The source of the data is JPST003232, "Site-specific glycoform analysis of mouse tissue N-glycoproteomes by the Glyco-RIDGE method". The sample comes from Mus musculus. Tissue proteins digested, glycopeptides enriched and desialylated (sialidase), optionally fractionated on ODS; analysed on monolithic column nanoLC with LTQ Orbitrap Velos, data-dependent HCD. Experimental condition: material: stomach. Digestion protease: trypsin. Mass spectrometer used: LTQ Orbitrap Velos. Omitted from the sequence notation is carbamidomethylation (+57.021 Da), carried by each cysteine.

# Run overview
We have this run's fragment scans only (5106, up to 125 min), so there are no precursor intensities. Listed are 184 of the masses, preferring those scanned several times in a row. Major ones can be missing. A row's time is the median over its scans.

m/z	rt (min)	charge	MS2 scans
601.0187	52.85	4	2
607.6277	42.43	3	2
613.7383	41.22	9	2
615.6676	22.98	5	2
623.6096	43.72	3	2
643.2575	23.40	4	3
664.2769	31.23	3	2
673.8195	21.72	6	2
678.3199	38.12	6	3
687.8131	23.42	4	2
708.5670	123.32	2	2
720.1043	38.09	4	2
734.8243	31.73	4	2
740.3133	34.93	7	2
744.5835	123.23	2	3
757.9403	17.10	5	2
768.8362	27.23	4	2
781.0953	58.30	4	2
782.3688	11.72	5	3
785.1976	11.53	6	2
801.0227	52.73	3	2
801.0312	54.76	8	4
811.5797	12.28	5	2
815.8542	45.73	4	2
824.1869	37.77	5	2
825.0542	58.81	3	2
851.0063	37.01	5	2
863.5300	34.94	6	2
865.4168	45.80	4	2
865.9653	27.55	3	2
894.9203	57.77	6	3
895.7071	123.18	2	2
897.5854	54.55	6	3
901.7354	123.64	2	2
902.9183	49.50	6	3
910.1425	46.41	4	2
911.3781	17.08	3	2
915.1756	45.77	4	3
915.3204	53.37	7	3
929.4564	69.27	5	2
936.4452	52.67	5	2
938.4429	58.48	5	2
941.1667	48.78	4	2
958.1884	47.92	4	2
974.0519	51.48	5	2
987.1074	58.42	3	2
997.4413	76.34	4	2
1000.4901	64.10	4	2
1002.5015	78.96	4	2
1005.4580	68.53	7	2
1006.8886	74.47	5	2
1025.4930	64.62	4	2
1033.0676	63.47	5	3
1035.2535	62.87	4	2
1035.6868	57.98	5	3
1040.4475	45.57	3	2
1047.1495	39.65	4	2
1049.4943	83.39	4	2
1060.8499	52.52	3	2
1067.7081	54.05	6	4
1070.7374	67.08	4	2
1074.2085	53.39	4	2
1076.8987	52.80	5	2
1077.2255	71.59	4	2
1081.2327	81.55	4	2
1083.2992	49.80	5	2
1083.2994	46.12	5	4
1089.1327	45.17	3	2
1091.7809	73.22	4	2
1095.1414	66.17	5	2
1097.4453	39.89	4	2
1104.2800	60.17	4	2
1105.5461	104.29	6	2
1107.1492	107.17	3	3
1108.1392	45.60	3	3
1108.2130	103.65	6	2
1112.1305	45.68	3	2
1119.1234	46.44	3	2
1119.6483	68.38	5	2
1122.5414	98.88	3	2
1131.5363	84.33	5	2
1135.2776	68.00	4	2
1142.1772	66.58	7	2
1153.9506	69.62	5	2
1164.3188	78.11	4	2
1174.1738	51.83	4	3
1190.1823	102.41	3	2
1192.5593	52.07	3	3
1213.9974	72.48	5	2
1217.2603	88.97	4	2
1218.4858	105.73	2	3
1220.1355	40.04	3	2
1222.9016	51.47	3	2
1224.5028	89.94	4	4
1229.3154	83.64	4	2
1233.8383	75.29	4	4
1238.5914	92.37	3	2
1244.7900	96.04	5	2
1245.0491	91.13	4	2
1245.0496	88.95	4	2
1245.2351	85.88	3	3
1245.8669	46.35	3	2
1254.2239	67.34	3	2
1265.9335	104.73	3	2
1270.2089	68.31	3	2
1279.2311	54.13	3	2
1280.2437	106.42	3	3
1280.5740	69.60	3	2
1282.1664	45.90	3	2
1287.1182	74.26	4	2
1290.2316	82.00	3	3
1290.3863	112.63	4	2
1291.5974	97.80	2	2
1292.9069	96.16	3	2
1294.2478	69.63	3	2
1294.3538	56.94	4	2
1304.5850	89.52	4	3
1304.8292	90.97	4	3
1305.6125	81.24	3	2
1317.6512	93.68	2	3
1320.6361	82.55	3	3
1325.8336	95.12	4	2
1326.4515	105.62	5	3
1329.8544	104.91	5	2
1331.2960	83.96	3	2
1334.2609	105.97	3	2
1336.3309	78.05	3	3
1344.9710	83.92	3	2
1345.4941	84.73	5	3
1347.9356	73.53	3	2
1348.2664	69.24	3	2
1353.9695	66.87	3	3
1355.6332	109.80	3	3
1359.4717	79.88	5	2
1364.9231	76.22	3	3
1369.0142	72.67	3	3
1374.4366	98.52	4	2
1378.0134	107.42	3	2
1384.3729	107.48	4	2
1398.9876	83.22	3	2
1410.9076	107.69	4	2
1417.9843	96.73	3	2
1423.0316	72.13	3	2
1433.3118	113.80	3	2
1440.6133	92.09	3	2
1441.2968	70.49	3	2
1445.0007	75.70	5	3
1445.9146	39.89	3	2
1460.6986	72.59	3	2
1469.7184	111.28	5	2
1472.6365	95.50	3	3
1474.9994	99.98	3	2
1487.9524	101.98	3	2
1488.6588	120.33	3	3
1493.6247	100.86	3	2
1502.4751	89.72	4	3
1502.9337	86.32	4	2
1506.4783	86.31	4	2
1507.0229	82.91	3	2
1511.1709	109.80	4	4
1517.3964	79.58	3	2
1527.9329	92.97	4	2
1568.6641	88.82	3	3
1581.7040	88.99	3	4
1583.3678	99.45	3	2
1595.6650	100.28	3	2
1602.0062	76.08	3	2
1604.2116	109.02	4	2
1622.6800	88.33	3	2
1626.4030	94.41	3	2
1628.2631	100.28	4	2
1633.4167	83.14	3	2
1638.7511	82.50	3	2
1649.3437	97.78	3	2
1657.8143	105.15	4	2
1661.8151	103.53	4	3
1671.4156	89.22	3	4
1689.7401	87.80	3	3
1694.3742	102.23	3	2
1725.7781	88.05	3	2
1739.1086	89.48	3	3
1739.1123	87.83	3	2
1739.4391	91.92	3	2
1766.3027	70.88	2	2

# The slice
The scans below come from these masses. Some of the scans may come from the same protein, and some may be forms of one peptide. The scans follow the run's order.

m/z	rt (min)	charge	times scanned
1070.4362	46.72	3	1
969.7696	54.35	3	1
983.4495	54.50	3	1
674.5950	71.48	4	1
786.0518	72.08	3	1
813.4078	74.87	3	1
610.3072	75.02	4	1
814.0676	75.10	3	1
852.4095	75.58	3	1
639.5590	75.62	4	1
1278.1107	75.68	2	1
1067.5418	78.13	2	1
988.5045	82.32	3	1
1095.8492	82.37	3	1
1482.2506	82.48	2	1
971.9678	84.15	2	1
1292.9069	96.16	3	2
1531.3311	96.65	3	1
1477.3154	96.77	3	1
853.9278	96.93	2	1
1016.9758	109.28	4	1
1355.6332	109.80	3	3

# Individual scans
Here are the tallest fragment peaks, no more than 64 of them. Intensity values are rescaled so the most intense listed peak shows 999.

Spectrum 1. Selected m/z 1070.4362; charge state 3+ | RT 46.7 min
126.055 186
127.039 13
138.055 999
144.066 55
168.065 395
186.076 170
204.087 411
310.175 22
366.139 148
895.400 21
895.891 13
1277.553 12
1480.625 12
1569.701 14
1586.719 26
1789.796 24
Candidates, best first: not identified

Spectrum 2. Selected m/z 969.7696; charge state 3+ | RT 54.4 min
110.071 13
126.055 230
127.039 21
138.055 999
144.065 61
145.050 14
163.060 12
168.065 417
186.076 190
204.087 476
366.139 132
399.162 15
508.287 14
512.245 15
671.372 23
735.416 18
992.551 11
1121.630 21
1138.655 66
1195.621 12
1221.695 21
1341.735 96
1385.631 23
Candidates, best first:
1. GVTHLNISGLK, glycosylated (about 1769 Da of glycan, composition uncertain) (90%)
From: Prolow-density lipoprotein receptor-related protein 1 (Lrp1, Q91ZX7)
Ions assigned: H immonium at 110.07 | HexNAc fragment at 138.06 | HexNAc fragment at 144.07 | HexNAc-2H2O at 168.07 | HexNAc-H2O at 186.08 | HexNAc at 204.09 | HexHexNAc at 366.14 | b5 at 508.29 | Y1(2+) at 671.37 | b7 at 735.42 | b10 at 992.55 | Y0 at 1138.66 | Y1 at 1341.74

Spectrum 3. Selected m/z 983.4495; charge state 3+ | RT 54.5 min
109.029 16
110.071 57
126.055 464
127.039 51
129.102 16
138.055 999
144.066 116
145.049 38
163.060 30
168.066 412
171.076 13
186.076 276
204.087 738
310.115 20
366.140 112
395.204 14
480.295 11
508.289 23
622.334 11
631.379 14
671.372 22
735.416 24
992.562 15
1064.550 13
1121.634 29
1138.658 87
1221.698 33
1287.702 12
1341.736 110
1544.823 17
Candidates, best first:
1. GVTHLNISGLK carrying about 1810 Da of N-glycan of unsettled composition (90%)
From: Prolow-density lipoprotein receptor-related protein 1 (Lrp1, Q91ZX7)
Ions assigned: H immonium at 110.07 | a2 at 129.10 | HexNAc fragment at 138.06 | HexNAc fragment at 144.07 | HexNAc-2H2O at 168.07 | HexNAc-H2O at 186.08 | HexNAc at 204.09 | HexHexNAc at 366.14 | b4 at 395.20 | a5 at 480.30 | b5 at 508.29 | b6 at 622.33 | y6 at 631.38 | Y1(2+) at 671.37 | b7 at 735.42 | b10 at 992.56 | Y0 at 1138.66 | Y1 at 1341.74 | Y2 at 1544.82

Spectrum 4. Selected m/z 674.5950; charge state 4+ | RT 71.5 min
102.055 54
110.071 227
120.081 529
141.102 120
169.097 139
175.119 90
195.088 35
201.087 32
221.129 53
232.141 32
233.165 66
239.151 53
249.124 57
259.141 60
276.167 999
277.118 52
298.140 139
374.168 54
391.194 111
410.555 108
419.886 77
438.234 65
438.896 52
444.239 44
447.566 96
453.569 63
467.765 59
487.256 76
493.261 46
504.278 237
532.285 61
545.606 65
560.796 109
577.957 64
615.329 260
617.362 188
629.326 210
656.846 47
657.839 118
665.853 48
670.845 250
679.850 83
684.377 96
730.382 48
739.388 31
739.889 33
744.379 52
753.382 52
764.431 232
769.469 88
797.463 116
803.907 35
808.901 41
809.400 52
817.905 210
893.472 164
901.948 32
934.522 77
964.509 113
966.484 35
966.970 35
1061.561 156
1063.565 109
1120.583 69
Candidates, best first:
1. VRVSGQGLHEGHTFEPAEFIIDTR (99%)
From: Filamin-A (Flna, Q8BTM8)
Ions assigned: E immonium at 102.06 | H immonium at 110.07 | b2-NH3(2+) at 120.08 | int. PA-CO at 141.10 | int. PA at 169.10 | y1 at 175.12 | int. GH at 195.09 | int. AE at 201.09 | int. TF-CO at 221.13 | b2-NH3 at 239.15 | int. TF at 249.12 | y2-NH3 at 259.14 | y2 at 276.17 | int. FE at 277.12 | int. EPA at 298.14 | y3-NH3 at 374.17 | y3 at 391.19 | b12(3+) at 419.89 | y7-H2O(2+) at 438.23 | b13(3+) at 453.57 | b9(2+) at 467.77 | y4-NH3 at 487.26 | y4 at 504.28 | b10(2+) at 532.29 | b15(3+) at 545.61 | b11(2+) at 560.80 | b16(3+) at 577.96 | y5 at 617.36 | b12(2+) at 629.33 | b13-H2O(2+) at 670.85 | b13(2+) at 679.85 | b7 at 684.38 | b14-H2O(2+) at 744.38 | b14(2+) at 753.38 | y6 at 764.43 | a8 at 769.47 | b8 at 797.46 | b15-H2O(2+) at 808.90 | b15-NH3(2+) at 809.40 | b15(2+) at 817.91 | y7 at 893.47 | b17(2+) at 901.95 | b9 at 934.52 | y8 at 964.51 | y9 at 1061.56 | b10 at 1063.57 | b11 at 1120.58

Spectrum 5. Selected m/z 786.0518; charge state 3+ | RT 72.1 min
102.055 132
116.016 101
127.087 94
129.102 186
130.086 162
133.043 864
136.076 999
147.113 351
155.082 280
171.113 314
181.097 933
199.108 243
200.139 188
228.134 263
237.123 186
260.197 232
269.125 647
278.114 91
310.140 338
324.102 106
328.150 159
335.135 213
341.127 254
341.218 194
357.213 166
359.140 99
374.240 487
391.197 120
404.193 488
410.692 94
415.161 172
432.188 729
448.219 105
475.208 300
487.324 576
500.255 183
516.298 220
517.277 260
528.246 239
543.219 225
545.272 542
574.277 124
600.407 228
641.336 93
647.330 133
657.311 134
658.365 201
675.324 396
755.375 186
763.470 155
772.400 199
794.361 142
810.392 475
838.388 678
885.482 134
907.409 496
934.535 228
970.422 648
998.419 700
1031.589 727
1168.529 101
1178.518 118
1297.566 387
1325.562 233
Candidates, best first:
1. GTCRVTYCPTEPGNYIINIK (99%)
From: Filamin-A (Flna, Q8BTM8)
Ions assigned: E immonium at 102.06 | y1-H2O at 129.10 | y1-NH3 at 130.09 | C(cam) immonium at 133.04 | Y immonium at 136.08 | y1 at 147.11 | y2 at 260.20 | int. PGN at 269.13 | int. PTE-H2O at 310.14 | int. PTE at 328.15 | int. GNY at 335.14 | int. CPT-H2O at 341.13 | int. IIN at 341.22 | y3-NH3 at 357.21 | int. CPT at 359.14 | y3 at 374.24 | int. NYI at 391.20 | b7-H2O(2+) at 410.69 | int. PGNY at 432.19 | int. GNYI at 448.22 | b4 at 475.21 | y4 at 487.32 | y9(2+) at 516.30 | int. PGNYI at 545.27 | b5 at 574.28 | y5 at 600.41 | a6 at 647.33 | b6-H2O at 657.31 | b6 at 675.32 | y6 at 763.47 | a7 at 810.39 | b7 at 838.39 | y8 at 934.54 | a8 at 970.42 | b8 at 998.42 | y9 at 1031.59 | b10-H2O at 1178.52 | a11 at 1297.57 | b11 at 1325.56

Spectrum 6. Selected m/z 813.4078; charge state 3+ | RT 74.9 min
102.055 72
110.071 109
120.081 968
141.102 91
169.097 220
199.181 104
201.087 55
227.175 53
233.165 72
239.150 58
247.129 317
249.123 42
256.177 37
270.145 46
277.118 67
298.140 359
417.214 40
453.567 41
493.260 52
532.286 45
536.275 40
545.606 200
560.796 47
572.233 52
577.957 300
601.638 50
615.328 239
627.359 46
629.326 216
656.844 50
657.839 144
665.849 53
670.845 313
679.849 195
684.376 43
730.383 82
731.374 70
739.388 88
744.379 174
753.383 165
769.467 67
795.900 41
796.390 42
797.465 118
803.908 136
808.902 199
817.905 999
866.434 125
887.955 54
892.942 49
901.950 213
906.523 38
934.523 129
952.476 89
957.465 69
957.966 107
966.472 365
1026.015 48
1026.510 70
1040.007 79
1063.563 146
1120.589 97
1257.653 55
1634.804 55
Against scan 4, this peptide measures about 257.15 Da lighter. The peaks in common include that scan's b10(2+), b11, b11(2+), b12(2+), b13(2+), b14(2+), b15(2+) and b17(2+). Moved by the same mass: scan 4's y4 to 247.13 (y2 here).
Candidates, best first:
1. VRVSGQGLHEGHTFEPAEFIID (99%)
From: Filamin-A (Flna, Q8BTM8)
Ions assigned: E immonium at 102.06 | H immonium at 110.07 | b2-NH3(2+) at 120.08 | int. PA-CO at 141.10 | int. PA at 169.10 | int. II-CO at 199.18 | int. AE at 201.09 | int. II at 227.18 | b2-NH3 at 239.15 | y2 at 247.13 | int. TF at 249.12 | b2 at 256.18 | int. FE at 277.12 | int. EPA at 298.14 | b10(2+) at 532.29 | b11(2+) at 560.80 | b6 at 627.36 | b12(2+) at 629.33 | b13-H2O(2+) at 670.85 | b13(2+) at 679.85 | b7 at 684.38 | b14-H2O(2+) at 744.38 | b14(2+) at 753.38 | a8 at 769.47 | b8 at 797.47 | b15-H2O(2+) at 808.90 | b15(2+) at 817.91 | b16(2+) at 866.43 | b17-H2O(2+) at 892.94 | b17(2+) at 901.95 | a9 at 906.52 | b9 at 934.52 | b18-H2O(2+) at 957.47 | b18-NH3(2+) at 957.97 | b18(2+) at 966.47 | b19(2+) at 1040.01 | b10 at 1063.56 | b11 at 1120.59 | b12 at 1257.65 | b15 at 1634.80

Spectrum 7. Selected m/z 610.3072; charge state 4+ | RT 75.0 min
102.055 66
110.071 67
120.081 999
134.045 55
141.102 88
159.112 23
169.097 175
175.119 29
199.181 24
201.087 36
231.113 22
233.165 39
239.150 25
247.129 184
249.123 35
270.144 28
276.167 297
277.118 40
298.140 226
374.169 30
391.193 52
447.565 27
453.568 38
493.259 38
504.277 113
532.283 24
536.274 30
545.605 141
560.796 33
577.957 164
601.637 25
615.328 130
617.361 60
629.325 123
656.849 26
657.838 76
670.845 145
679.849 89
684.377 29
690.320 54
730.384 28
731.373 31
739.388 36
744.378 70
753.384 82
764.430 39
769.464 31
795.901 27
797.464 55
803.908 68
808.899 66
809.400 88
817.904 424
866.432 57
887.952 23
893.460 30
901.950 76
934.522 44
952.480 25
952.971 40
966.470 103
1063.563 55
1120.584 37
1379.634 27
The same neutral mass as scan 6, in a different charge state and at about the same time. Recurring here: that scan's b12(2+), b13(2+), b14(2+), b15(2+), b16(2+), b17(2+), b18(2+) and y2.
Candidates, best first:
1. VRVSGQGLHEGHTFEPAEFIID (99%)
From: Filamin-A (Flna, Q8BTM8)
Ions assigned: E immonium at 102.06 | H immonium at 110.07 | b2-NH3(2+) at 120.08 | y1 at 134.05 | int. PA-CO at 141.10 | int. PA at 169.10 | int. AE at 201.09 | int. TF-H2O at 231.11 | b2-NH3 at 239.15 | y2 at 247.13 | int. TF at 249.12 | int. FE at 277.12 | int. EPA at 298.14 | int. FEP at 374.17 | b13(3+) at 453.57 | b10(2+) at 532.28 | b15(3+) at 545.61 | b11(2+) at 560.80 | b16(3+) at 577.96 | b17(3+) at 601.64 | b12(2+) at 629.33 | b13-H2O(2+) at 670.85 | b13(2+) at 679.85 | b7 at 684.38 | b20(3+) at 731.37 | b14-H2O(2+) at 744.38 | b14(2+) at 753.38 | a8 at 769.46 | b8 at 797.46 | b15-H2O(2+) at 808.90 | b15-H2O(2+)+i at 809.40 | b15(2+) at 817.90 | b16(2+) at 866.43 | b17(2+) at 901.95 | b9 at 934.52 | b18(2+) at 966.47 | b10 at 1063.56 | b11 at 1120.58

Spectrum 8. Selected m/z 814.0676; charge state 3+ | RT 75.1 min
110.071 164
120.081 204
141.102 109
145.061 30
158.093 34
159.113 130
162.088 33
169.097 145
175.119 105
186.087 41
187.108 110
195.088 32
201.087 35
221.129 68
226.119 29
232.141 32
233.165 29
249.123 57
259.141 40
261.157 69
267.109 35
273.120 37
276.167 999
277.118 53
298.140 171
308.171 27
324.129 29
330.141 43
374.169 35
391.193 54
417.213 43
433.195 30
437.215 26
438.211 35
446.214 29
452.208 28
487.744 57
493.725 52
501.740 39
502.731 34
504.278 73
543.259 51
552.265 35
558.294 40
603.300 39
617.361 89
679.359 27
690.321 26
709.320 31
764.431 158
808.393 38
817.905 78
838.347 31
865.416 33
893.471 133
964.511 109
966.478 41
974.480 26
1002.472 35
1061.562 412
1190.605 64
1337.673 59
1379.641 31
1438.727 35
Relative to scan 4, this peptide measures about 255.17 Da lighter. The peaks in common include scan 4's y2, y3, y4, y5, y6, y7, y8 and y9. Shifted by that mass, divided by the ion's charge: scan 4's b9 to 679.36 (b7 here), b10 to 808.39 (b8 here), b11 to 865.42 (b9 here), b12(2+) to 501.74 (b10(2+) here), b13(2+) to 552.27 (b11(2+) here).
Candidates, best first:
1. VSGQGLHEGHTFEPAEFIIDTR (99%)
From: Filamin-A (Flna, Q8BTM8)
Ions assigned: H immonium at 110.07 | F immonium at 120.08 | int. SG at 145.06 | y1-NH3 at 158.09 | a2 at 159.11 | b2-H2O at 169.10 | y1 at 175.12 | int. GQ at 186.09 | b2 at 187.11 | int. GH at 195.09 | int. AE at 201.09 | int. TF-CO at 221.13 | b3-H2O at 226.12 | int. TF at 249.12 | y2-NH3 at 259.14 | int. HE at 267.11 | int. SGQ at 273.12 | y2 at 276.17 | int. FE at 277.12 | int. EPA at 298.14 | int. GLH at 308.17 | int. HEG at 324.13 | int. SGQG at 330.14 | y3-NH3 at 374.17 | y3 at 391.19 | int. GLHE at 437.22 | b10(2+) at 501.74 | y4 at 504.28 | b11-H2O(2+) at 543.26 | b11(2+) at 552.27 | int. PAEFI at 558.29 | y5 at 617.36 | b7 at 679.36 | b13(2+) at 690.32 | y6 at 764.43 | b8 at 808.39 | b9 at 865.42 | y7 at 893.47 | y8 at 964.51 | a10 at 974.48 | b10 at 1002.47 | y9 at 1061.56 | y10 at 1190.61 | y11 at 1337.67 | b13 at 1379.64 | y12 at 1438.73

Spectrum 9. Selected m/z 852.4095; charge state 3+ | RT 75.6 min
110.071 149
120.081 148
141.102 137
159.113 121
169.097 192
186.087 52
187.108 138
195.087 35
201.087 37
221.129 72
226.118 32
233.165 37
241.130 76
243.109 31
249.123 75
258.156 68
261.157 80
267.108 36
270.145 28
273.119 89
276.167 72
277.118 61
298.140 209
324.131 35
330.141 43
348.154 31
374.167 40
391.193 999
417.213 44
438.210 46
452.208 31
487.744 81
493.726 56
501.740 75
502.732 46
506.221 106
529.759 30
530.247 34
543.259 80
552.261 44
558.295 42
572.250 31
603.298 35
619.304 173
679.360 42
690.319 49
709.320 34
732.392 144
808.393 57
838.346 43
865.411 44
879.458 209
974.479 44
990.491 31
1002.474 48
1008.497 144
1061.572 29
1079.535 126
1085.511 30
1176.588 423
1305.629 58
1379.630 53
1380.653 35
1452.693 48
Relative to scan 8, this peptide measures about 115.03 Da heavier. Recurring here: scan 8's b2, b8, b9, b10, b10(2+), b11(2+), b13 and b13(2+). Moved by the same mass: scan 8's y2 to 391.19 (y3 here), y3 to 506.22 (y4 here), y4 to 619.30 (y5 here), y5 to 732.39 (y6 here), y6 to 879.46 (y7 here).
Candidates, best first:
1. VSGQGLHEGHTFEPAEFIIDTRD (99%)
From: Filamin-A (Flna, Q8BTM8)
Ions assigned: H immonium at 110.07 | F immonium at 120.08 | a2 at 159.11 | b2-H2O at 169.10 | int. GQ at 186.09 | b2 at 187.11 | int. GH at 195.09 | int. AE at 201.09 | int. TF-CO at 221.13 | b3-H2O at 226.12 | int. GQG at 243.11 | int. TF at 249.12 | int. TR at 258.16 | int. HE at 267.11 | y2-NH3 at 273.12 | int. FE at 277.12 | int. EPA at 298.14 | int. HEG at 324.13 | int. SGQG at 330.14 | int. AEF at 348.15 | y3-NH3 at 374.17 | y3 at 391.19 | b10(2+) at 501.74 | y4 at 506.22 | b11-H2O(2+) at 543.26 | b11(2+) at 552.26 | int. PAEFI at 558.30 | y5 at 619.30 | b13(2+) at 690.32 | y6 at 732.39 | b8 at 808.39 | b9 at 865.41 | y7 at 879.46 | a10 at 974.48 | y8-H2O at 990.49 | b10 at 1002.47 | y8 at 1008.50 | y9 at 1079.54 | b11-H2O at 1085.51 | y10 at 1176.59 | y11 at 1305.63 | b13 at 1379.63 | y12 at 1452.69

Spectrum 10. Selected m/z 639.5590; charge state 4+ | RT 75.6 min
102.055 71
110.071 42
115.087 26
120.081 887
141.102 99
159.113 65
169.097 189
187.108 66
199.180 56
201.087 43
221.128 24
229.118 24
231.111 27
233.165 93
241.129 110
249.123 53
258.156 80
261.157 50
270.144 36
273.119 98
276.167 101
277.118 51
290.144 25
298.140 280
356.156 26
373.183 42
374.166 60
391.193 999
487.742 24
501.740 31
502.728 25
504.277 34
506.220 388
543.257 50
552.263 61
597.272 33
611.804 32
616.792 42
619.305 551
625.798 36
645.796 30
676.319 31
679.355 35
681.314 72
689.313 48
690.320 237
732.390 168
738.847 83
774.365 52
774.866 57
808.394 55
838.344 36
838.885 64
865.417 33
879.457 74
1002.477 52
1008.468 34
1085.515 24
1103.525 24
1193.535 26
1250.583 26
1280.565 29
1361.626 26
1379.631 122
The same neutral mass as scan 9, in a different charge state and at about the same time. The peaks in common include that scan's b11(2+), b13, b13(2+), y3, y4, y5, y6 and y7.
Candidates, best first:
1. VSGQGLHEGHTFEPAEFIIDTRD (99%)
From: Filamin-A (Flna, Q8BTM8)
Ions assigned: E immonium at 102.06 | H immonium at 110.07 | F immonium at 120.08 | a2 at 159.11 | b2-H2O at 169.10 | b2 at 187.11 | int. AE at 201.09 | int. TF-CO at 221.13 | int. ID at 229.12 | int. TF-H2O at 231.11 | int. TF at 249.12 | int. TR at 258.16 | y2-NH3 at 273.12 | int. FE at 277.12 | y2 at 290.14 | int. EPA at 298.14 | y3-H2O at 373.18 | y3-NH3 at 374.17 | y3 at 391.19 | b10(2+) at 501.74 | y4 at 506.22 | b11-H2O(2+) at 543.26 | b11(2+) at 552.26 | b12-H2O(2+) at 616.79 | y5 at 619.31 | b12(2+) at 625.80 | b7 at 679.36 | b13-H2O(2+) at 681.31 | b13(2+) at 690.32 | y6 at 732.39 | b14(2+) at 738.85 | b15(2+) at 774.37 | b15(2+)+i at 774.87 | b8 at 808.39 | b16(2+) at 838.89 | b9 at 865.42 | y7 at 879.46 | b10 at 1002.48 | b11-H2O at 1085.52 | b11 at 1103.53 | b12 at 1250.58 | b13-H2O at 1361.63 | b13 at 1379.63

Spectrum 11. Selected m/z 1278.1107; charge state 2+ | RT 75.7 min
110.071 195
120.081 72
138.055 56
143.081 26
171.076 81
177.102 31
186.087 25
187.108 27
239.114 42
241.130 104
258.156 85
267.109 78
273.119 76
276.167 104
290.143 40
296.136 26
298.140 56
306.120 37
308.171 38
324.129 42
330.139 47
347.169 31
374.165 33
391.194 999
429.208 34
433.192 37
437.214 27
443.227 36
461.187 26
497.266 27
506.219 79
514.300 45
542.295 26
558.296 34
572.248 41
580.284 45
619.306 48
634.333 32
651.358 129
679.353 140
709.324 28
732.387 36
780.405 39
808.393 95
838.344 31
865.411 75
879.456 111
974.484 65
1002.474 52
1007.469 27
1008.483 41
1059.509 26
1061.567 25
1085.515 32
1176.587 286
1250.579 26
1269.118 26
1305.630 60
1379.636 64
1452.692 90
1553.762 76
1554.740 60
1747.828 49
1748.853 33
The same neutral mass as scan 10, at another charge and at about the same time. Recurring here: that scan's b12, b13, y2, y3, y4, y5, y6 and y7.
Candidates, best first:
1. VSGQGLHEGHTFEPAEFIIDTRD (99%)
From: Filamin-A (Flna, Q8BTM8)
Ions assigned: H immonium at 110.07 | F immonium at 120.08 | int. GQ at 186.09 | b2 at 187.11 | int. HT at 239.11 | int. TR at 258.16 | int. HE at 267.11 | y2-NH3 at 273.12 | y2 at 290.14 | int. GHT at 296.14 | int. EPA at 298.14 | int. HEG-H2O at 306.12 | int. GLH at 308.17 | int. HEG at 324.13 | int. SGQG at 330.14 | y3-NH3 at 374.17 | y3 at 391.19 | b5 at 429.21 | int. GLHE at 437.21 | int. HEGH at 461.19 | y4 at 506.22 | a6 at 514.30 | b6 at 542.30 | int. PAEFI at 558.30 | y5 at 619.31 | a7 at 651.36 | b7 at 679.35 | y6 at 732.39 | b8 at 808.39 | b9 at 865.41 | y7 at 879.46 | a10 at 974.48 | b10 at 1002.47 | y17(2+) at 1007.47 | b11-H2O at 1085.52 | y10 at 1176.59 | b12 at 1250.58 | p-H2O(2+) at 1269.12 | y11 at 1305.63 | b13 at 1379.64 | y12 at 1452.69 | y13 at 1553.76 | y15 at 1747.83

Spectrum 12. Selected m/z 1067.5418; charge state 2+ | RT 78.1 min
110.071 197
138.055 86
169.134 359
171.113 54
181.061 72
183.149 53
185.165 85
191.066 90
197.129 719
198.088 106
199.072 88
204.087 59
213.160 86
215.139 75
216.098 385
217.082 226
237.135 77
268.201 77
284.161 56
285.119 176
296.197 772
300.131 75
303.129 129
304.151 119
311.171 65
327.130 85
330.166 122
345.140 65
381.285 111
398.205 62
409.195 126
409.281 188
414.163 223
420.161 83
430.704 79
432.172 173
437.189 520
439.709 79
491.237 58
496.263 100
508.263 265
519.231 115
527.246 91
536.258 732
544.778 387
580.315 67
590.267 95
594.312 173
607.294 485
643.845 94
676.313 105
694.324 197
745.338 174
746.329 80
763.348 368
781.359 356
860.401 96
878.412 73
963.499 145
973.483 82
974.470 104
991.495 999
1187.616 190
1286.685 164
Candidates, best first:
1. NGQHVASSPIPVVISQSEIGD (99%)
From: Filamin-A (Flna, Q8BTM8)
Ions assigned: H immonium at 110.07 | int. PV-CO at 169.13 | int. VA at 171.11 | int. VI-CO at 185.17 | y2 at 191.07 | int. PV at 197.13 | int. SQ-H2O at 198.09 | int. SE-H2O at 199.07 | int. VI at 213.16 | int. SQ at 216.10 | int. SE at 217.08 | int. HV at 237.14 | int. SQS-H2O at 285.12 | int. PVV at 296.20 | b3 at 300.13 | int. SQS at 303.13 | y3 at 304.15 | int. QSE-H2O at 327.13 | int. SEI at 330.17 | int. QSE at 345.14 | a4 at 409.20 | int. IPVV at 409.28 | b4-NH3 at 420.16 | int. SQSE at 432.17 | b4 at 437.19 | a5 at 508.26 | b5-NH3 at 519.23 | b5 at 536.26 | b11(2+) at 544.78 | b6-NH3 at 590.27 | b12(2+) at 594.31 | b6 at 607.29 | b13(2+) at 643.85 | b7-H2O at 676.31 | b7 at 694.32 | b8-H2O at 763.35 | b8 at 781.36 | b9-H2O at 860.40 | b9 at 878.41 | b19-H2O(2+) at 963.50 | b10-H2O at 973.48 | b10-NH3 at 974.47 | b10 at 991.50 | b12 at 1187.62 | b13 at 1286.69

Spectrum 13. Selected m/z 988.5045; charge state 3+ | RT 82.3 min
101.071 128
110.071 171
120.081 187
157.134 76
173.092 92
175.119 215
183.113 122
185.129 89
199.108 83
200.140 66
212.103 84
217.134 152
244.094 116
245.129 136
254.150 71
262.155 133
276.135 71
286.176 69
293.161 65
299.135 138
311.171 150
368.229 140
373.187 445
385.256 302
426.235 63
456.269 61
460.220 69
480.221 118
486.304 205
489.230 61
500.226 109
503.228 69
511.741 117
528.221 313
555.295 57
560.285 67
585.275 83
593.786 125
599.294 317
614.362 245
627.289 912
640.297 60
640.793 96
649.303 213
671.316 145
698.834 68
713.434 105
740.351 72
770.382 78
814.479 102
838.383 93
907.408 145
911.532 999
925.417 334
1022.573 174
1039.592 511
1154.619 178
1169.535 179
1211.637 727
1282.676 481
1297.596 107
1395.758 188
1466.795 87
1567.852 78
Candidates, best first:
1. FGGEHVPNSPFQVTALAGDQPTVQTPLR (99%)
From: Filamin-A (Flna, Q8BTM8)
Ions assigned: Q immonium at 101.07 | H immonium at 110.07 | F immonium at 120.08 | int. AL-CO at 157.13 | int. TA at 173.09 | y1 at 175.12 | int. AL at 185.13 | int. PT at 199.11 | int. PN at 212.10 | int. PF-CO at 217.13 | int. DQ at 244.09 | int. PF at 245.13 | int. FQ at 276.14 | int. TAL at 286.18 | int. PNS at 299.14 | int. VPN at 311.17 | y3-NH3 at 368.23 | int. PFQ at 373.19 | y3 at 385.26 | int. QPTV at 426.24 | y8(2+) at 456.27 | int. SPFQ at 460.22 | y4 at 486.30 | a5 at 500.23 | b10-NH3(2+) at 503.23 | b10(2+) at 511.74 | b5 at 528.22 | b11(2+) at 585.28 | a6 at 599.29 | y5 at 614.36 | b6 at 627.29 | b12-H2O(2+) at 640.30 | b12-NH3(2+) at 640.79 | b12(2+) at 649.30 | int. PNSPFQ at 671.32 | b13(2+) at 698.83 | y6 at 713.43 | b14-H2O(2+) at 740.35 | y7 at 814.48 | b8 at 838.38 | b9-H2O at 907.41 | y8 at 911.53 | b9 at 925.42 | y9-NH3 at 1022.57 | y9 at 1039.59 | y10 at 1154.62 | b11 at 1169.54 | y11 at 1211.64 | y12 at 1282.68 | b12 at 1297.60 | y13 at 1395.76 | y14 at 1466.80 | y15 at 1567.85

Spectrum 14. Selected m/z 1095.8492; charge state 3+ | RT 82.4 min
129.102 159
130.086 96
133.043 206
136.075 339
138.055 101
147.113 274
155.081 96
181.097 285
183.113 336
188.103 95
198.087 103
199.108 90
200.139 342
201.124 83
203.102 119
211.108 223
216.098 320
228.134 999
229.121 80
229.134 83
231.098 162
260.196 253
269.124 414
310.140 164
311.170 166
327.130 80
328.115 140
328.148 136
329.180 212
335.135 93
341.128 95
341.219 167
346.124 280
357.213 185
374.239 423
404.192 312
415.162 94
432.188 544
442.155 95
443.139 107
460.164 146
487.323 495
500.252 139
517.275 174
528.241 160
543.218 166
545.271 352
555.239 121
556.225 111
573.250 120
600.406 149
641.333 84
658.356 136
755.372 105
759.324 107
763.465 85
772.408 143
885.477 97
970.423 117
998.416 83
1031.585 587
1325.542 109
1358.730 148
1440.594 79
Compared with scan 5, the neutral mass is about 929.39 Da heavier. The peaks in common include scan 5's y1, y2, y3, y4, y5, y6 and y9.
Candidates, best first:
1. INTEDLEDGTCRVTYCPTEPGNYIINIK (90%)
From: Filamin-A (Flna, Q8BTM8)
Ions assigned: y1-H2O at 129.10 | y1-NH3 at 130.09 | C(cam) immonium at 133.04 | Y immonium at 136.08 | y1 at 147.11 | int. PG at 155.08 | int. PT-H2O at 181.10 | int. VT-H2O at 183.11 | int. NT-CO at 188.10 | int. NT-H2O at 198.09 | int. PT at 199.11 | a2 at 200.14 | int. VT at 201.12 | int. TE-CO at 203.10 | b2-NH3 at 211.11 | int. NT at 216.10 | b2 at 228.13 | int. TE at 231.10 | y2 at 260.20 | int. PGN at 269.12 | int. PTE-H2O at 310.14 | b3-H2O at 311.17 | int. TED-H2O at 328.12 | int. PTE at 328.15 | b3 at 329.18 | int. GNY at 335.14 | int. IIN at 341.22 | int. TED at 346.12 | y3-NH3 at 357.21 | y3 at 374.24 | int. PGNY at 432.19 | int. NTED at 460.16 | y4 at 487.32 | int. PGNYI at 545.27 | b5-H2O at 555.24 | b5-NH3 at 556.23 | b5 at 573.25 | y5 at 600.41 | int. PGNYII at 658.36 | y6 at 763.47 | y9 at 1031.59 | y12 at 1358.73

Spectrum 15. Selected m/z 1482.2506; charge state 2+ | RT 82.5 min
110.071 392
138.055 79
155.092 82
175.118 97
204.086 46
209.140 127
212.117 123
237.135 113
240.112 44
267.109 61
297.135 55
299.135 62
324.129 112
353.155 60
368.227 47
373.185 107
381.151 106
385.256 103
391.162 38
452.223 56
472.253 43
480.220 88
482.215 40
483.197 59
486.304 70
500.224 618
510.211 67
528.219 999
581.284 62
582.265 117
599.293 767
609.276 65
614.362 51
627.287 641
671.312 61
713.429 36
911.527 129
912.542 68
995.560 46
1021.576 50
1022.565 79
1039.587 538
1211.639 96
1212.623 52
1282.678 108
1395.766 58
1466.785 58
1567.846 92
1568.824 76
Same neutral mass as scan 13, in a different charge state and at about the same time. Recurring here: that scan's y6, y8, y9, y11, y12, y13, y14 and y15.
Candidates, best first:
1. FGGEHVPNSPFQVTALAGDQPTVQTPLR (99%)
From: Filamin-A (Flna, Q8BTM8)
Ions assigned: H immonium at 110.07 | y1 at 175.12 | int. HV-CO at 209.14 | int. HV at 237.14 | int. EH at 267.11 | int. PNS at 299.14 | int. GEH at 324.13 | y3-NH3 at 368.23 | int. PFQ at 373.19 | int. GGEH at 381.15 | y3 at 385.26 | b4 at 391.16 | int. PFQV at 472.25 | y4 at 486.30 | a5 at 500.22 | b5-H2O at 510.21 | b5 at 528.22 | a6 at 599.29 | b6-H2O at 609.28 | y5 at 614.36 | b6 at 627.29 | int. PNSPFQ at 671.31 | y6 at 713.43 | y8 at 911.53 | y9-H2O at 1021.58 | y9-NH3 at 1022.57 | y9 at 1039.59 | y11 at 1211.64 | y12 at 1282.68 | y13 at 1395.77 | y14 at 1466.79 | y15 at 1567.85

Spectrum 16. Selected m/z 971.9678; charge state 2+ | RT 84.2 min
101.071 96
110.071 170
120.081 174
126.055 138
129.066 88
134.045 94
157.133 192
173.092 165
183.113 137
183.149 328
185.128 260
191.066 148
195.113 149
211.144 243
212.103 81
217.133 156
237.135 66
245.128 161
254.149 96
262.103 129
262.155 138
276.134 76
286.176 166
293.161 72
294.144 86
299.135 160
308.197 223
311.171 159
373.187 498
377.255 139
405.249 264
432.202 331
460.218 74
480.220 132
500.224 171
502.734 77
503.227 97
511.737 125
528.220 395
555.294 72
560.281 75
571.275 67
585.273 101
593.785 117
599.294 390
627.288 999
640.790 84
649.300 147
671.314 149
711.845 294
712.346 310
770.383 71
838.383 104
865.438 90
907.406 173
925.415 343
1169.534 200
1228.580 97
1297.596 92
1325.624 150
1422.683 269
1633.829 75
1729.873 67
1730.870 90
Relative to scan 15, this peptide measures about 1020.57 Da lighter. Shared peaks include that scan's b5 and b6. Moved by the same mass: scan 15's y11 to 191.07 (y2 here).
Candidates, best first:
1. FGGEHVPNSPFQVTALAGD (99%)
From: Filamin-A (Flna, Q8BTM8)
Ions assigned: Q immonium at 101.07 | H immonium at 110.07 | F immonium at 120.08 | y1 at 134.05 | y2 at 191.07 | y3 at 262.10 | int. TAL at 286.18 | int. PNS at 299.14 | int. VPN at 311.17 | int. PFQ at 373.19 | int. SPFQ at 460.22 | a5 at 500.22 | b10-H2O(2+) at 502.73 | b10-NH3(2+) at 503.23 | b10(2+) at 511.74 | b5 at 528.22 | b11(2+) at 585.27 | a6 at 599.29 | b6 at 627.29 | b12-NH3(2+) at 640.79 | b12(2+) at 649.30 | int. PNSPFQ at 671.31 | b8 at 838.38 | b9-H2O at 907.41 | b9 at 925.42 | b11 at 1169.53 | b12 at 1297.60

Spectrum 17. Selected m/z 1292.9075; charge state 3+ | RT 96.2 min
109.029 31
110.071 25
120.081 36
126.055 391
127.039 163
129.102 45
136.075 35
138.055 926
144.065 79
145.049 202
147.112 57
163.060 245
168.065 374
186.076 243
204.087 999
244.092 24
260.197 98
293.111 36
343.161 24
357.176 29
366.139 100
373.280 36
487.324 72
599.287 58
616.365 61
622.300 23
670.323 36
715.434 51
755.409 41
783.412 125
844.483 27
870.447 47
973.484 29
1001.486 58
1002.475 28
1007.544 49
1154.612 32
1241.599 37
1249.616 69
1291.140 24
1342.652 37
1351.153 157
Candidates, best first:
1. NRAQEALSMGN(HexNAc2Hex6)ATFYEVENILK (90%)
From: Laminin subunit gamma-2 (Lamc2, Q61092)
Ions assigned: F immonium at 120.08 | y1-H2O at 129.10 | Y immonium at 136.08 | HexNAc fragment at 138.06 | HexNAc fragment at 144.07 | y1 at 147.11 | HexNAc-2H2O at 168.07 | HexNAc-H2O at 186.08 | HexNAc at 204.09 | int. EN at 244.09 | y2 at 260.20 | int. YE at 293.11 | int. VEN at 343.16 | int. ENI at 357.18 | HexHexNAc at 366.14 | y3 at 373.28 | y4 at 487.32 | b5 at 599.29 | y5 at 616.37 | b12(2+) at 622.30 | b6 at 670.32 | y6 at 715.43 | b7 at 783.41 | y7 at 844.48 | b8 at 870.45 | a9 at 973.48 | b9 at 1001.49 | y8 at 1007.54 | y9 at 1154.61 | Y0(2+) at 1249.62 | Y1(2+) at 1351.15

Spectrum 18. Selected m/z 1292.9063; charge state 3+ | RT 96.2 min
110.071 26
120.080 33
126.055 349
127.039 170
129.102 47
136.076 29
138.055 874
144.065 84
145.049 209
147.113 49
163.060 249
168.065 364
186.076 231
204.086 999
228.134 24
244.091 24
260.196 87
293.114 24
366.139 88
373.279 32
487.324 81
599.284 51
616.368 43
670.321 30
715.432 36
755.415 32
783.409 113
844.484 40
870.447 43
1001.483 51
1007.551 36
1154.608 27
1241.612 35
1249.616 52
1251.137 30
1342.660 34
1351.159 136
Candidates, best first:
1. NRAQEALSMGN(HexNAc2Hex6)ATFYEVENILK (90%)
From: Laminin subunit gamma-2 (Lamc2, Q61092)
Ions assigned: F immonium at 120.08 | y1-H2O at 129.10 | Y immonium at 136.08 | HexNAc fragment at 138.06 | HexNAc fragment at 144.07 | y1 at 147.11 | HexNAc-2H2O at 168.07 | HexNAc-H2O at 186.08 | HexNAc at 204.09 | int. NI at 228.13 | int. EN at 244.09 | y2 at 260.20 | int. YE at 293.11 | HexHexNAc at 366.14 | y3 at 373.28 | y4 at 487.32 | b5 at 599.28 | y5 at 616.37 | b6 at 670.32 | y6 at 715.43 | a7 at 755.42 | b7 at 783.41 | y7 at 844.48 | b8 at 870.45 | b9 at 1001.48 | y8 at 1007.55 | y9 at 1154.61 | Y0(2+) at 1249.62 | Y1(2+) at 1351.16

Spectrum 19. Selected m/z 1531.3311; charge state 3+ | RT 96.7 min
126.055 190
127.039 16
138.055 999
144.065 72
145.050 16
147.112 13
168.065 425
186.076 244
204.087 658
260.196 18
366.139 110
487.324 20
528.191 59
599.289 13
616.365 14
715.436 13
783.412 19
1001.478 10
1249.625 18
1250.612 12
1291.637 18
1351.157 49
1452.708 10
Candidates, best first:
1. NRAQEALSMGNATFYEVENILK with an N-glycan of about 2093 Da, composition not settled, taking the precursor as the M+1 isotope peak (90%)
From: Laminin subunit gamma-2 (Lamc2, Q61092)
Ions assigned: HexNAc fragment at 138.06 | HexNAc fragment at 144.07 | y1 at 147.11 | HexNAc-2H2O at 168.07 | HexNAc-H2O at 186.08 | HexNAc at 204.09 | y2 at 260.20 | HexHexNAc at 366.14 | y4 at 487.32 | Hex2HexNAc at 528.19 | b5 at 599.29 | y5 at 616.37 | y6 at 715.44 | b7 at 783.41 | b9 at 1001.48 | Y0(2+) at 1249.63 | Y1(2+) at 1351.16 | Y2(2+) at 1452.71

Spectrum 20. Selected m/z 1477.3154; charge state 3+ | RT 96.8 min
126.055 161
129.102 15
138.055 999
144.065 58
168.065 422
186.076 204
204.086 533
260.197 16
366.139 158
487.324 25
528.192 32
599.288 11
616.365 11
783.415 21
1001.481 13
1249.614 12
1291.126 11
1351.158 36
Candidates, best first:
1. NRAQEALSMGNATFYEVENILK with an N-glycan of about 1931 Da, composition not settled, taking the precursor as the M+1 isotope peak (90%)
From: Laminin subunit gamma-2 (Lamc2, Q61092)
Ions assigned: y1-H2O at 129.10 | HexNAc fragment at 138.06 | HexNAc fragment at 144.07 | HexNAc-2H2O at 168.07 | HexNAc-H2O at 186.08 | HexNAc at 204.09 | y2 at 260.20 | HexHexNAc at 366.14 | y4 at 487.32 | Hex2HexNAc at 528.19 | b5 at 599.29 | y5 at 616.37 | b7 at 783.42 | b9 at 1001.48 | Y0(2+) at 1249.61 | Y1(2+) at 1351.16

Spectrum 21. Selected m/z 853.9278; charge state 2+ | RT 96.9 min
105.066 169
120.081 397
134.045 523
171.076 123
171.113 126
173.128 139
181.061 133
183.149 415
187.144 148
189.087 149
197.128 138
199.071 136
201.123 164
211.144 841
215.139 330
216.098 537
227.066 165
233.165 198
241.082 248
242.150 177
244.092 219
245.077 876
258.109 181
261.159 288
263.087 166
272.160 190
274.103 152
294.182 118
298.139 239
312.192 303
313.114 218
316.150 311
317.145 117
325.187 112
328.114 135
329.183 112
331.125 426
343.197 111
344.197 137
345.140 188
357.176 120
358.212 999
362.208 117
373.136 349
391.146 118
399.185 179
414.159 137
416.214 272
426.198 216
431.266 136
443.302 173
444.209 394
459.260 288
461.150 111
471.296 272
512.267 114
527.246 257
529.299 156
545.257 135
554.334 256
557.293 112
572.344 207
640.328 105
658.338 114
Candidates, best first:
1. LSDAGITPLFLTSQED (99%)
From: Collagen alpha-3(VI) chain (Col6a3, E9PWQ3)
Ions assigned: F immonium at 120.08 | y1 at 134.05 | a2 at 173.13 | b2 at 201.12 | int. AGI at 242.15 | int. DAG at 244.09 | y2-H2O at 245.08 | y2 at 263.09 | int. GIT at 272.16 | int. SDA at 274.10 | int. ITP-H2O at 294.18 | b3-H2O at 298.14 | int. ITP at 312.19 | b3 at 316.15 | int. TSQ at 317.15 | int. SDAG at 331.13 | int. AGIT at 343.20 | int. FLT-H2O at 344.20 | int. SQE at 345.14 | int. DAGI at 357.18 | int. PLF at 358.21 | int. FLT at 362.21 | y3-H2O at 373.14 | y3 at 391.15 | a5 at 416.21 | b5-H2O at 426.20 | b5 at 444.21 | int. TPLF at 459.26 | y4-NH3 at 461.15 | int. PLFL at 471.30 | a6 at 529.30 | b6 at 557.29 | int. PLFLT at 572.34 | b7-H2O at 640.33 | b7 at 658.34

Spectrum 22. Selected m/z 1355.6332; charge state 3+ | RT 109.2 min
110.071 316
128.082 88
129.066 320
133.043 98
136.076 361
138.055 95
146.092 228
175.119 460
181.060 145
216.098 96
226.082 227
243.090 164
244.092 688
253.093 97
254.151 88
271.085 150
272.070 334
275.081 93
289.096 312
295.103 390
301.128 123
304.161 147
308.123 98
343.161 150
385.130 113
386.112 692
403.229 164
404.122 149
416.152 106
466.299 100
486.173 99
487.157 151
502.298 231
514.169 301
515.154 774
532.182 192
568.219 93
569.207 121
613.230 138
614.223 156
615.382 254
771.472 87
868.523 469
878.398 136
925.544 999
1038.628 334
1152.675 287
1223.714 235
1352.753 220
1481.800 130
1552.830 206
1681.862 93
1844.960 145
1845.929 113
Candidates, best first:
1. QCNEVESGYYFTTLDHYIYEAEEANLGPGVIVVER (99%)
From: Laminin subunit beta-1 (Lamb1, P02469)
Ions assigned: H immonium at 110.07 | C(cam) immonium at 133.04 | Y immonium at 136.08 | y1 at 175.12 | int. NE-CO at 216.10 | int. NE-H2O at 226.08 | int. NE at 244.09 | int. DH at 253.09 | int. PGV at 254.15 | b2-H2O at 271.09 | b2-NH3 at 272.07 | int. CN at 275.08 | b2 at 289.10 | int. HY at 301.13 | y2 at 304.16 | int. SGY at 308.12 | int. NEV at 343.16 | b3-H2O at 385.13 | b3-NH3 at 386.11 | y3 at 403.23 | int. CNE at 404.12 | int. PGVIV at 466.30 | y4 at 502.30 | b4-H2O at 514.17 | b4-NH3 at 515.15 | b4 at 532.18 | b5-NH3 at 614.22 | y5 at 615.38 | y7 at 771.47 | y8 at 868.52 | y9 at 925.54 | y10 at 1038.63 | y11 at 1152.68 | y12 at 1223.71 | y13 at 1352.75 | y14 at 1481.80 | y15 at 1552.83 | y16 at 1681.86

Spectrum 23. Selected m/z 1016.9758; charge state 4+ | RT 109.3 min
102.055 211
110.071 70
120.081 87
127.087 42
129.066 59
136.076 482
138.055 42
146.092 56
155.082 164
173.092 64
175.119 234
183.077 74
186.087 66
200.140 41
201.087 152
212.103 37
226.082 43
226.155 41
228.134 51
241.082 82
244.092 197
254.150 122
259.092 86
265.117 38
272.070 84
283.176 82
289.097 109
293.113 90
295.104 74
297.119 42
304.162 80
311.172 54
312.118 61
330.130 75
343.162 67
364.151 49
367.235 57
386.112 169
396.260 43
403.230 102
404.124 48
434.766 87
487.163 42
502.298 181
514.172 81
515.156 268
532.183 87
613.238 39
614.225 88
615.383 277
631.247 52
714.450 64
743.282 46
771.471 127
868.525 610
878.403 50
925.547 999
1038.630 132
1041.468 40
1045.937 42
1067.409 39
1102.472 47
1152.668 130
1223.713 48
Same neutral mass as scan 22, at another charge and at about the same time. Recurring here: scan 22's y4, y5, y7, y8, y9, y10, y11 and y12.
Candidates, best first:
1. QCNEVESGYYFTTLDHYIYEAEEANLGPGVIVVER (90%)
From: Laminin subunit beta-1 (Lamb1, P02469)
Ions assigned: E immonium at 102.06 | H immonium at 110.07 | F immonium at 120.08 | int. GP-CO at 127.09 | Y immonium at 136.08 | int. GP at 155.08 | int. EA-CO at 173.09 | y1 at 175.12 | int. EA-H2O at 183.08 | int. AN at 186.09 | int. NL-CO at 200.14 | int. EA at 201.09 | int. GPG at 212.10 | int. NE-H2O at 226.08 | int. NL at 228.13 | int. EE-H2O at 241.08 | int. NE at 244.09 | int. PGV at 254.15 | int. EE at 259.09 | int. YE-CO at 265.12 | b2-NH3 at 272.07 | b2 at 289.10 | int. YE at 293.11 | y2 at 304.16 | int. GPGV at 311.17 | int. EAE-H2O at 312.12 | int. EAE at 330.13 | int. NEV at 343.16 | int. YEA at 364.15 | int. PGVI at 367.24 | b3-NH3 at 386.11 | y3 at 403.23 | int. CNE at 404.12 | y8(2+) at 434.77 | y4 at 502.30 | b4-H2O at 514.17 | b4-NH3 at 515.16 | b4 at 532.18 | b5-H2O at 613.24 | b5-NH3 at 614.23 | y5 at 615.38 | b5 at 631.25 | y6 at 714.45 | y7 at 771.47 | y8 at 868.53 | y9 at 925.55 | y10 at 1038.63 | b9 at 1067.41 | b18-NH3(2+) at 1102.47 | y11 at 1152.67 | y12 at 1223.71

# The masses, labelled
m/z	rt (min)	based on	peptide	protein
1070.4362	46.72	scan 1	no label	-
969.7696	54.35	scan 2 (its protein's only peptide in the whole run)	GVTHLNISGLK with an N-glycan of about 1769 Da, composition not settled	Lrp1 (rests on one peptide)
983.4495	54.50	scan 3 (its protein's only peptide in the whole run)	GVTHLNISGLK carrying about 1810 Da of N-glycan of unsettled composition	Lrp1 (rests on one peptide)
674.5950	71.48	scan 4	VRVSGQGLHEGHTFEPAEFIIDTR	Flna
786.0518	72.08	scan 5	GTCRVTYCPTEPGNYIINIK	Flna
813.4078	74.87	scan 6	VRVSGQGLHEGHTFEPAEFIID	Flna
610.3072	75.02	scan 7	VRVSGQGLHEGHTFEPAEFIID	Flna
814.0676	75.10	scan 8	VSGQGLHEGHTFEPAEFIIDTR	Flna
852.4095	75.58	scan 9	VSGQGLHEGHTFEPAEFIIDTRD	Flna
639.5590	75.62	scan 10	VSGQGLHEGHTFEPAEFIIDTRD	Flna
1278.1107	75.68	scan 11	VSGQGLHEGHTFEPAEFIIDTRD	Flna
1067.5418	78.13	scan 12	NGQHVASSPIPVVISQSEIGD	Flna
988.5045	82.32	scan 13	FGGEHVPNSPFQVTALAGDQPTVQTPLR	Flna
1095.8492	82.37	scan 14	INTEDLEDGTCRVTYCPTEPGNYIINIK	Flna
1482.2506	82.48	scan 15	FGGEHVPNSPFQVTALAGDQPTVQTPLR	Flna
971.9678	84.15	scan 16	FGGEHVPNSPFQVTALAGD	Flna
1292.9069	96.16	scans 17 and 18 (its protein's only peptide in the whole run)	NRAQEALSMGN(HexNAc2Hex6)ATFYEVENILK	Lamc2 (rests on one peptide)
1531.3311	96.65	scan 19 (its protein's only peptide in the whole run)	NRAQEALSMGNATFYEVENILK with an N-glycan of about 2093 Da, composition not settled, taking the precursor as the M+1 isotope peak	Lamc2 (rests on one peptide)
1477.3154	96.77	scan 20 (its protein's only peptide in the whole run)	NRAQEALSMGNATFYEVENILK, glycosylated (about 1931 Da of glycan, composition uncertain), taking the precursor as the M+1 isotope peak	Lamc2 (rests on one peptide)
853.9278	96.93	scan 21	LSDAGITPLFLTSQED	Col6a3
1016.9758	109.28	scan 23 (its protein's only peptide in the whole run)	QCNEVESGYYFTTLDHYIYEAEEANLGPGVIVVER	Lamb1 (rests on one peptide)
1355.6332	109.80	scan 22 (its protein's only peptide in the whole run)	QCNEVESGYYFTTLDHYIYEAEEANLGPGVIVVER	Lamb1 (rests on one peptide)

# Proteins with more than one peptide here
- Scans 4, 5, 6, 7, 8, 9, 10, 11, 12, 13, 14, 15 and 16: 9 peptides of Filamin-A (Flna, Q8BTM8). These scans cover residues 1726-1753, 2026-2046, 2050-2074 and 2092-2119 of its 2647 residues.